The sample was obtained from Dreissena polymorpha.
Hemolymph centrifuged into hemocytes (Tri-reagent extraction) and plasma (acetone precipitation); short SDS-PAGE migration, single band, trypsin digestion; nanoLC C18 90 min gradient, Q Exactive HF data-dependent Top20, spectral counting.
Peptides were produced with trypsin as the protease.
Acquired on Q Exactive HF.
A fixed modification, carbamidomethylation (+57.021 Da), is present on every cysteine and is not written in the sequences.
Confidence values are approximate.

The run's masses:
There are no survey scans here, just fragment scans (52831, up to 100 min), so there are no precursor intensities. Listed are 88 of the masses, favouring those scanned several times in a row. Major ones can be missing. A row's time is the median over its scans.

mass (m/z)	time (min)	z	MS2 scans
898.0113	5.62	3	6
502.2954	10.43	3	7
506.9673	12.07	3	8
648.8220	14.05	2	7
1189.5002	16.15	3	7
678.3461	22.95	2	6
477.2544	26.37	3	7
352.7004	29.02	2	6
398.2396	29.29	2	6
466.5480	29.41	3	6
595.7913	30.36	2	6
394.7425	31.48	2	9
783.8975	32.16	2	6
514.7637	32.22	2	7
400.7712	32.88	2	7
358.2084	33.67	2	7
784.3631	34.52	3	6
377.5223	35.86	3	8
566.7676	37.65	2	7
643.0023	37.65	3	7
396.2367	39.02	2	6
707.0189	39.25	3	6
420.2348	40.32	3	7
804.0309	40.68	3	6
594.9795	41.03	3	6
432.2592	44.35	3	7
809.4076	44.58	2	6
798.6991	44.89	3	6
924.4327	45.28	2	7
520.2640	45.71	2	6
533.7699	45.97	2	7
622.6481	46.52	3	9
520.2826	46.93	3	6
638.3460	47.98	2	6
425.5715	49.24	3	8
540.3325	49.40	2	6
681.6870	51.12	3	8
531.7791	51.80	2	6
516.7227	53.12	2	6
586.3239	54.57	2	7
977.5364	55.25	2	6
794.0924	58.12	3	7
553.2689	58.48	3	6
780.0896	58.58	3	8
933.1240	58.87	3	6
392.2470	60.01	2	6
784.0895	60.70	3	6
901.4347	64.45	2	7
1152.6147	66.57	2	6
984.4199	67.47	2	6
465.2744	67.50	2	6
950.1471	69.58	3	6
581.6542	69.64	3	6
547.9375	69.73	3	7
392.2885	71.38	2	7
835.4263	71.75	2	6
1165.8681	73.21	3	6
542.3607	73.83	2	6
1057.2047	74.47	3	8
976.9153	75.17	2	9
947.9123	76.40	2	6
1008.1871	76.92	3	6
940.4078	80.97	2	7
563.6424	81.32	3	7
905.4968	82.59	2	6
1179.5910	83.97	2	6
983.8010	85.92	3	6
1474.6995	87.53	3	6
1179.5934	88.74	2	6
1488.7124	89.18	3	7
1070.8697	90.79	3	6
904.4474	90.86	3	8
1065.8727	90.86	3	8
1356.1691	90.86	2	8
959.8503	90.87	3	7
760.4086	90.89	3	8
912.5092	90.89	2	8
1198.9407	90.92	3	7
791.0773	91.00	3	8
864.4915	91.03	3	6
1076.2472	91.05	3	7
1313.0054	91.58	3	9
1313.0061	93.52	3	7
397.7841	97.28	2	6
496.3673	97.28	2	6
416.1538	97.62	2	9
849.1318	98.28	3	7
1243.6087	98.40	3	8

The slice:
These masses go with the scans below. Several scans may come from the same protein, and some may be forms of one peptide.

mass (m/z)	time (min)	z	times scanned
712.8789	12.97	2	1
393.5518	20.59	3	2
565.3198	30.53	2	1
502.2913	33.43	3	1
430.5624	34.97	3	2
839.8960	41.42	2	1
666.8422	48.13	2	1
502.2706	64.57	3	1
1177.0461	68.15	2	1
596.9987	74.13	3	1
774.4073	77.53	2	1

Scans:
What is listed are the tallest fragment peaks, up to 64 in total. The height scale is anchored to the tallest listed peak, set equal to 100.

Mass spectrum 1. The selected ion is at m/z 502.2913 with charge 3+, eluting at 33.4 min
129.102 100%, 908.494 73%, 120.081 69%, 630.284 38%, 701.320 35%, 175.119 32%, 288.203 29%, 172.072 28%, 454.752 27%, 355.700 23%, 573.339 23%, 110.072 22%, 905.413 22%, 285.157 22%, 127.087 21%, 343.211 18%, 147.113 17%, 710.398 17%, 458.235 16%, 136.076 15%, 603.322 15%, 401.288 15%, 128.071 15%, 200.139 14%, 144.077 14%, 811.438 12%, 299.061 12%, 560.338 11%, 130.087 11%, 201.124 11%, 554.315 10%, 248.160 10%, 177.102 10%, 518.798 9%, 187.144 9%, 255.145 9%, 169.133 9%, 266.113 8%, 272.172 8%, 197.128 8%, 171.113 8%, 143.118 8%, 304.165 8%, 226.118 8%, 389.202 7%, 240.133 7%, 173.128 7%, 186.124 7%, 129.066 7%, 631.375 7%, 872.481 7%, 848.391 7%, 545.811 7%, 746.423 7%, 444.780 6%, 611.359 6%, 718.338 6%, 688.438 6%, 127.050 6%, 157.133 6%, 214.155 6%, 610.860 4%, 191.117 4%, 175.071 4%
Shortlist:
1. NGLLAKPTHGDIIR: secure
Source protein: Ornithine aminotransferase (DPMN_067559, A0A9D3YVH1)
Explained peaks:
immonium H: 110.072
a2: 144.077
b2: 172.072
y1: 175.119
b3: 285.157
y2: 288.203
y6^2: 355.700
y3: 401.288
y8^2: 454.752
y9^2: 518.798
y10-NH3^2: 545.811
y10^2: 554.315
y5: 573.339
y11^2: 610.860
y6: 710.398
y7: 811.438
y8: 908.494
Apparently also in the isolation window: VGFAGDDAPR [z=2] - y2 272.172, b3 304.165, y3 343.211, y4 458.235, y6 630.284, y7 701.320, y8 848.391, y9 905.413

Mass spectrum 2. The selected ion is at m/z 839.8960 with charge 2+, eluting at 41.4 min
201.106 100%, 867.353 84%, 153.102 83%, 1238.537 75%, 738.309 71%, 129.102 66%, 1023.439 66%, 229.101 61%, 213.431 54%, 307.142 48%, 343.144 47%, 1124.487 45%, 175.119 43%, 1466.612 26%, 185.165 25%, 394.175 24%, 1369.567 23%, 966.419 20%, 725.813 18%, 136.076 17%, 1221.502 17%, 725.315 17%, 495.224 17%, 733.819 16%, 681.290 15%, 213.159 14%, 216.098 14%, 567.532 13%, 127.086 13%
Shortlist:
1. VLPMNTGVEGGETSCK: secure
Source protein: Ornithine aminotransferase (DPMN_067559, A0A9D3YVH1)
Explained peaks:
y1-H2O: 129.102
a2: 185.165
int PM-CO: 201.106
b2: 213.159
int NT: 216.098
int PM: 229.101
y2: 307.142
int PMN: 343.144
y3: 394.175
y4: 495.224
y6: 681.290
y14^2: 733.819
y7: 738.309
y8: 867.353
y9: 966.419
y10: 1023.439
y11: 1124.487
y12-NH3: 1221.502
y12: 1238.537
y13: 1369.567
y14: 1466.612

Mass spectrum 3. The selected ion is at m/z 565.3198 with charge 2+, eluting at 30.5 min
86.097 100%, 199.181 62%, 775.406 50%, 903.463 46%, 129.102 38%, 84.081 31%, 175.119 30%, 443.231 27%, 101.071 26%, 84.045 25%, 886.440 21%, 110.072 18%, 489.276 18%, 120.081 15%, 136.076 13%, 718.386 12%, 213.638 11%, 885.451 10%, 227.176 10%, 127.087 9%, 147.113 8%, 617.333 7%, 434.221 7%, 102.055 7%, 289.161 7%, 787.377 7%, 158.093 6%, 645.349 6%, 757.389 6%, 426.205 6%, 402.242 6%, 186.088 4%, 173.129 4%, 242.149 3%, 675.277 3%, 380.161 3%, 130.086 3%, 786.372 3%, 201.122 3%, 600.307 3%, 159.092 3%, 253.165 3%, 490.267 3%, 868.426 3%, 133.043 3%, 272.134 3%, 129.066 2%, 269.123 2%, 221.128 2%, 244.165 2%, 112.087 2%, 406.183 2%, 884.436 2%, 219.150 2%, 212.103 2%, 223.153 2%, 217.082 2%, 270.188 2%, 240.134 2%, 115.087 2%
Shortlist:
1. LIQGTQSLNR: secure
Source protein: t-SNARE coiled-coil homology domain-containing protein (DPMN_093327, A0A9D4L2Q6)
Explained peaks:
immonium Q-NH3: 84.045
immonium L/I: 86.097
immonium Q: 101.071
immonium R-NH3: 112.087
y1-NH3: 158.093
int SL-CO: 173.129
y1: 175.119
int QG: 186.088
a2: 199.181
int SL: 201.122
b2: 227.176
int IQ: 242.149
y2-NH3: 272.134
y2: 289.161
y3: 402.242
y8-H2O^2: 443.231
y4: 489.276
y5-NH3: 600.307
y5: 617.333
y6: 718.386
y7-H2O: 757.389
y7: 775.406
y8-H2O: 885.451
y8-NH3: 886.440
y8: 903.463

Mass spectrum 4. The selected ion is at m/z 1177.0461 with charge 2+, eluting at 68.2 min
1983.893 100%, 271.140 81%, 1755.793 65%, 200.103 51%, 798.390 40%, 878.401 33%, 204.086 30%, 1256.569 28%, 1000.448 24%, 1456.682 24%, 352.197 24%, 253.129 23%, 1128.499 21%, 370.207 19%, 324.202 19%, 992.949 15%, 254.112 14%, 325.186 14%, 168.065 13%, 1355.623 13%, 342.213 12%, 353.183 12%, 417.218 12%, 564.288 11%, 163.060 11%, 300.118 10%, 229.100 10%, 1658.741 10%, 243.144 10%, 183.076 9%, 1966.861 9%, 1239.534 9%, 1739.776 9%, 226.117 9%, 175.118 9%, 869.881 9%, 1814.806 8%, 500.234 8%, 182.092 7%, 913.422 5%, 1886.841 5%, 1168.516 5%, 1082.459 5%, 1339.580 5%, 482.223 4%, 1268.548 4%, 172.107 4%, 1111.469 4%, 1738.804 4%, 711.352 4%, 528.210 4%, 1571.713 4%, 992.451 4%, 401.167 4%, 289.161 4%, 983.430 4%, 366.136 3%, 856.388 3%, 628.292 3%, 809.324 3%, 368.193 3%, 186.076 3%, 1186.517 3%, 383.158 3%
Shortlist:
1. QAAVPMPSDTVQQSDSFFQNR: secure
Source protein: Sulfatase N-terminal domain-containing protein (DPMN_007145, A0A9D4MSR7)
Explained peaks:
a2: 172.107
y1: 175.118
b2-H2O: 182.092
b2-NH3: 183.076
b2: 200.103
int PM: 229.100
a3: 243.144
b3-H2O: 253.129
b3-NH3: 254.112
b3: 271.140
y2: 289.161
int PSD: 300.118
a4: 342.213
b4-H2O: 352.197
b4-NH3: 353.183
b4: 370.207
int PSDT: 401.167
y3: 417.218
int PSDTV: 500.234
int PMPSD: 528.210
y4: 564.288
int PSDTVQ: 628.292
y5: 711.352
y6: 798.390
y15-NH3^2: 869.881
y15^2: 878.401
y7: 913.422
y8-NH3: 983.430
y17^2: 992.451
y8: 1000.448
y9-NH3: 1111.469
y9: 1128.499
precursor-NH3^2: 1168.516
y10-NH3: 1239.534
y10: 1256.569
y11: 1355.623
y12: 1456.682
y13: 1571.713
y14: 1658.741
y15: 1755.793
y16: 1886.841
y17-NH3: 1966.861
y17: 1983.893

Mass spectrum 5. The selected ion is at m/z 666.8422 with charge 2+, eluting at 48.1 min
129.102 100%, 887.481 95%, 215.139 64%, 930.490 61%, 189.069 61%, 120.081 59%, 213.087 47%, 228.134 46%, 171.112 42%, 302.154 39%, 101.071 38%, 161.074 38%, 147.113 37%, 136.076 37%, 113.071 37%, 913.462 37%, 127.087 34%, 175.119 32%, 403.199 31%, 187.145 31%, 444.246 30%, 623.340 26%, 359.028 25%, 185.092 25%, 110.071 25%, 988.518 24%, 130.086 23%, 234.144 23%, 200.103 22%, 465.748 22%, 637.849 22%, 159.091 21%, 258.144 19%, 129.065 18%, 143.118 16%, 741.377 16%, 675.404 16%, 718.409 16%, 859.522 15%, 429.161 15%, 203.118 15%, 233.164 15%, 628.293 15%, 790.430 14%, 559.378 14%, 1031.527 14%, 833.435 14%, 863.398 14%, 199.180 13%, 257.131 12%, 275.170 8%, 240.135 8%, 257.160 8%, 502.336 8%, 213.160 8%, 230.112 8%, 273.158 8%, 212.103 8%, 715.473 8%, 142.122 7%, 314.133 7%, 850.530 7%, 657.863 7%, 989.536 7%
Shortlist:
1. GMITPDTDAK(+43.01)LK: probable
Source protein: ATP synthase alpha subunit C-terminal domain-containing protein (DPMN_112918, A0A9D4KHR7)
Explained peaks:
y1-H2O: 129.102
y1-NH3: 130.086
y1: 147.113
a2: 161.074
b2: 189.069
b3: 302.154
int TPD: 314.133
b4: 403.199
int PDTD: 429.161
y8^2: 465.748
y4: 502.336
y6: 718.409
y7: 833.435
y8-NH3: 913.462
y8: 930.490

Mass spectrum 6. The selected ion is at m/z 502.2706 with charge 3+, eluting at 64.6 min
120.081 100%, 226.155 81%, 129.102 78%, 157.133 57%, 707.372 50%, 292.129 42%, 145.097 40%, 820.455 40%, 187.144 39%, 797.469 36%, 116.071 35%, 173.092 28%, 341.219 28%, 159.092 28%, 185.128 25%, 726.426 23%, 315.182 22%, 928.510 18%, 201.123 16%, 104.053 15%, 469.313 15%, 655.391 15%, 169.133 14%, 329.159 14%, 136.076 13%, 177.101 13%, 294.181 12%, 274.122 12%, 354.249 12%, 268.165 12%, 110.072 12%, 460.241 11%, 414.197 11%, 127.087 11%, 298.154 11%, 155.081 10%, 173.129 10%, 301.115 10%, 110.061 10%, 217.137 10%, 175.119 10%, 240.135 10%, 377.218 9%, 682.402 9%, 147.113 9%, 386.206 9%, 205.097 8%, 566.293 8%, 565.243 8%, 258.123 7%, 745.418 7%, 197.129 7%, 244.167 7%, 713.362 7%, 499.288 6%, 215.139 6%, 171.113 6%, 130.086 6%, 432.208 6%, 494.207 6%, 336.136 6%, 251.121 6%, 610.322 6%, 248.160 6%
Shortlist:
1. ATISGFMAAWKPKP: secure
Source protein: ATP synthase alpha subunit C-terminal domain-containing protein (DPMN_112918, A0A9D4KHR7)
Explained peaks:
immonium M: 104.053
y1: 116.071
immonium F: 120.081
a2: 145.097
b2-H2O: 155.081
immonium W: 159.092
y3^2: 171.113
b2: 173.092
y2-H2O: 226.155
y2: 244.167
b3-H2O: 268.165
int MAA: 274.122
int SGF: 292.129
int AAW: 329.159
int GFM: 336.136
y3: 341.219
int KPK: 354.249
y4: 469.313
y11^2: 610.322
y5: 655.391
y6: 726.426
y7: 797.469
y8: 928.510

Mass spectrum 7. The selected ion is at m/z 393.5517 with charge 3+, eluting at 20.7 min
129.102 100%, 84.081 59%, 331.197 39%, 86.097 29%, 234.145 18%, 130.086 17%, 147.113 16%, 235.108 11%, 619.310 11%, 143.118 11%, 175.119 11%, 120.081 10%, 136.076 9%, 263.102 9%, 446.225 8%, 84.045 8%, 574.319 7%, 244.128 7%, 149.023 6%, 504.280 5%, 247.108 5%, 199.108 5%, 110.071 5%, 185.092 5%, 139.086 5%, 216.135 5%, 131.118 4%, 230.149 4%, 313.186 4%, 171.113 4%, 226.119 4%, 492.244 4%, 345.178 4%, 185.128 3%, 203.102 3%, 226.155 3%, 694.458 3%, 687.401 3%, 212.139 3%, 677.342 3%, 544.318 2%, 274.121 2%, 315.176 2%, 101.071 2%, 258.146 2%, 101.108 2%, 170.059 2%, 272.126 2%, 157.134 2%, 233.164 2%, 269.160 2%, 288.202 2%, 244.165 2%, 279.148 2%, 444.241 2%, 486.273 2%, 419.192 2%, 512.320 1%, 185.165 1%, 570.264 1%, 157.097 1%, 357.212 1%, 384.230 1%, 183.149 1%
Shortlist:
1. TKDFLKDPSK: secure
Source protein: Large ribosomal subunit protein uL10 (DPMN_072990, A0A9D4HA91)
Explained peaks:
immonium K-NH3: 84.081
immonium L/I: 86.097
immonium K: 101.108
immonium F: 120.081
y1-H2O: 129.102
y1-NH3: 130.086
y1: 147.113
y3-H2O^2: 157.097
b2-H2O: 212.139
y2-H2O: 216.135
b2: 230.149
y2: 234.145
y5-NH3^2: 279.148
y3-H2O: 313.186
y3: 331.197
b3: 345.178
int LKD: 357.212
y4: 446.225
b4: 492.244
int KDFL: 504.280
y5: 574.319
y6: 687.401

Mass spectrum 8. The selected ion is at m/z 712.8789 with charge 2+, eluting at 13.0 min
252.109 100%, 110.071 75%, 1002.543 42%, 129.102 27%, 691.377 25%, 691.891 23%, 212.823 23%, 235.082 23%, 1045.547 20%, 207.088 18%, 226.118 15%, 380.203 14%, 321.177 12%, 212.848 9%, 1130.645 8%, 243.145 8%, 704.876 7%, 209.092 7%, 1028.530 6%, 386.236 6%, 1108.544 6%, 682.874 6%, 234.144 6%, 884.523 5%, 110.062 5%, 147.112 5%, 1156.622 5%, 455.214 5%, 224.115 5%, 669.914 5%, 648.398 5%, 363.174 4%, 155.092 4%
Shortlist: unknown

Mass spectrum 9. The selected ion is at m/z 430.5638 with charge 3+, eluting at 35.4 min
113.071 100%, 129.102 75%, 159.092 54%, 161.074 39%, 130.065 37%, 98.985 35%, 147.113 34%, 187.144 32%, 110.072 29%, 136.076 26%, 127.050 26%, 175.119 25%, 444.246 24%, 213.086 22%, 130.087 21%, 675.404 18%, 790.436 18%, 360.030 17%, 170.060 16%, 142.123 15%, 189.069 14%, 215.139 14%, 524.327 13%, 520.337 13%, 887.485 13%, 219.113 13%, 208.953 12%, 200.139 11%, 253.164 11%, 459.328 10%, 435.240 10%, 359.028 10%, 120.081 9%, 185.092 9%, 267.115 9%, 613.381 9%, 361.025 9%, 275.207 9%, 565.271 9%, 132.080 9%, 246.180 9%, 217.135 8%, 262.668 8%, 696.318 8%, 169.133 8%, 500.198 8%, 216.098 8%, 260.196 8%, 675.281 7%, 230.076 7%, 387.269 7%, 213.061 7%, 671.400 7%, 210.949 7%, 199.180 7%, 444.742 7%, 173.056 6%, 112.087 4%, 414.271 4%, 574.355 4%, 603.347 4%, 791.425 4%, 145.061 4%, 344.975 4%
Against scan 5, the neutral mass is about 43.00 Da lighter. The peaks in common include that scan's b2 and y1. Moved by the same mass, divided by the ion's charge: scan 5's y4 to 459.328, y6 to 675.404, y7 to 790.436, y8 to 887.485, y8^2 to 444.246.
Shortlist:
1. GMITPDTDAKLK: secure
Source protein: ATP synthase alpha subunit C-terminal domain-containing protein (DPMN_112918, A0A9D4KHR7)
Explained peaks:
y1-H2O: 129.102
y1-NH3: 130.087
y1: 147.113
a2: 161.074
b2: 189.069
y2: 260.196
y8-H2O^2: 435.240
y8^2: 444.246
y4: 459.328
int PDTDA: 500.198
y5: 574.355
y6: 675.404
y7: 790.436
y8: 887.485

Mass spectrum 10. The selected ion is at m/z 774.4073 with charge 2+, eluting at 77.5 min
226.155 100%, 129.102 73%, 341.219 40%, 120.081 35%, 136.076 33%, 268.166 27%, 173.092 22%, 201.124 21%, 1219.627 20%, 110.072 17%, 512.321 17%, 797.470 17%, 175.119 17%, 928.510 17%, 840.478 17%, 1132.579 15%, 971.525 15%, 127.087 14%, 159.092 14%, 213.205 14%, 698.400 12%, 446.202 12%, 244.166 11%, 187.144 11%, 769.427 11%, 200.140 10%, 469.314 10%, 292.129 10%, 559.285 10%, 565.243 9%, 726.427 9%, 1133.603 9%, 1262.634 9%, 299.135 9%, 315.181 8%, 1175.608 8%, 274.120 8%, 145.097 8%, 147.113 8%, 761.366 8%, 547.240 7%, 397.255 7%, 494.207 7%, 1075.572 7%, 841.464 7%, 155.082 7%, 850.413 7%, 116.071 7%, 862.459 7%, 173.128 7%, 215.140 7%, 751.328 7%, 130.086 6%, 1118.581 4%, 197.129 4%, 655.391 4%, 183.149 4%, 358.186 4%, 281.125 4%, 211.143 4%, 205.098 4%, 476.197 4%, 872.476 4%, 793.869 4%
Against scan 6, this peptide measures about 43.01 Da heavier. The peaks in common include scan 6's b2, y1, y2 and y3. Moved by the same mass: that scan's y4 to 512.321, y5 to 698.400, y7 to 840.478, y8 to 971.525.
Shortlist:
1. ATISGFMAAWK(+43.01)PKP: probable
Source protein: ATP synthase alpha subunit C-terminal domain-containing protein (DPMN_112918, A0A9D4KHR7)
Explained peaks:
y1: 116.071
immonium F: 120.081
a2: 145.097
b2-H2O: 155.082
immonium W: 159.092
b2: 173.092
y2-H2O: 226.155
y2: 244.166
b3-H2O: 268.166
int MAA: 274.120
int SGF: 292.129
y3: 341.219
int K(+43.01)PK: 397.255
y4: 512.321
b6-H2O: 559.285
y5: 698.400
b8-H2O: 761.366
y7: 840.478
b9: 850.413
y8: 971.525
y9: 1118.581
y10: 1175.608
y11: 1262.634

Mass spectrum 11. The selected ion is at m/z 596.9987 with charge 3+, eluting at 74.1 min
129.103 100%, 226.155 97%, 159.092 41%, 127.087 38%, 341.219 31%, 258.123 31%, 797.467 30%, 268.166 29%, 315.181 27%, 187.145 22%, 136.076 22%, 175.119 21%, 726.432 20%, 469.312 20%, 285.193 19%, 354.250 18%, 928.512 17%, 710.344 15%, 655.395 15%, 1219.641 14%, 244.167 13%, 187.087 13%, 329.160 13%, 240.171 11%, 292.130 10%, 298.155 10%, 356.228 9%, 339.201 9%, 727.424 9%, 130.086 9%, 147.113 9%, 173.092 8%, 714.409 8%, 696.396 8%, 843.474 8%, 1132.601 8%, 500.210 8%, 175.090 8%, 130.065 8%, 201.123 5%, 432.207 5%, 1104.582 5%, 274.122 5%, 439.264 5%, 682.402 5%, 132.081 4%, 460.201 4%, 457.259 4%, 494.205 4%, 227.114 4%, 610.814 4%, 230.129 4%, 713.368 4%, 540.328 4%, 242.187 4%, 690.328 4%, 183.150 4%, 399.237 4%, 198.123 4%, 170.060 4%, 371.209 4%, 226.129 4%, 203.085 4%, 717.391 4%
Against scan 6, the neutral mass is about 284.18 Da heavier. Shared peaks include that scan's y2, y3, y4, y5, y6, y7 and y8.
Shortlist:
1. LK(+43.01)ATISGFMAAWKPKP: favoured
2. (+43.01)-LKATISGFMAAWKPKP: outside chance
Source protein: ATP synthase alpha subunit C-terminal domain-containing protein (DPMN_112918, A0A9D4KHR7)
Explained peaks under the best match:
immonium W: 159.092
y2-H2O: 226.155
y2: 244.167
b2-NH3: 268.166
int MAA: 274.122
b2: 285.193
int SGF: 292.130
int AAW: 329.160
b3-NH3: 339.201
y3: 341.219
int KPK: 354.250
b3: 356.228
y7^2: 399.237
b4-H2O: 439.264
int AAWK: 457.259
int MAAW: 460.201
y4: 469.312
int WKPK: 540.328
y5: 655.395
b7-H2O: 696.396
b7: 714.409
y13^2: 717.391
y6: 726.432
y7: 797.467
b8-H2O: 843.474
y8: 928.512
y10: 1132.601
y11: 1219.641

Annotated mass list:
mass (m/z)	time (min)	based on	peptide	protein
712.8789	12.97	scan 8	unknown	-
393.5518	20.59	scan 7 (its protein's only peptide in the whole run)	TKDFLKDPSK	Large ribosomal subunit protein uL10 (A0A9D4HA91) (rests on one peptide)
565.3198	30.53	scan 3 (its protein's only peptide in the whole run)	LIQGTQSLNR	t-SNARE coiled-coil homology domain-containing protein (A0A9D4L2Q6) (rests on one peptide)
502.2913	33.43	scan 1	NGLLAKPTHGDIIR	Ornithine aminotransferase (A0A9D3YVH1)
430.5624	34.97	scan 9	GMITPDTDAKLK	ATP synthase alpha subunit C-terminal domain-containing protein (A0A9D4KHR7)
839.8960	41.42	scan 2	VLPMNTGVEGGETSCK	Ornithine aminotransferase (A0A9D3YVH1)
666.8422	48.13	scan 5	GMITPDTDAK(+43.01)LK	ATP synthase alpha subunit C-terminal domain-containing protein (A0A9D4KHR7)
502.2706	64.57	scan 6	ATISGFMAAWKPKP	ATP synthase alpha subunit C-terminal domain-containing protein (A0A9D4KHR7)
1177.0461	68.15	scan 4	QAAVPMPSDTVQQSDSFFQNR	Sulfatase N-terminal domain-containing protein (A0A9D4MSR7)
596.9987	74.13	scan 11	LK(+43.01)ATISGFMAAWKPKP (site uncertain)	ATP synthase alpha subunit C-terminal domain-containing protein (A0A9D4KHR7)
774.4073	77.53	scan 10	ATISGFMAAWK(+43.01)PKP	ATP synthase alpha subunit C-terminal domain-containing protein (A0A9D4KHR7)

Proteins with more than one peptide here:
- Scans 1 and 2: 2 peptides of Ornithine aminotransferase (DPMN_067559, A0A9D3YVH1). These scans cover residues 131-146 and 393-406 of its 432 residues.
- Scans 5, 6, 9, 10 and 11: 3 peptides of ATP synthase alpha subunit C-terminal domain-containing protein (DPMN_112918, A0A9D4KHR7). These scans cover residues 52-77 of its 77 residues.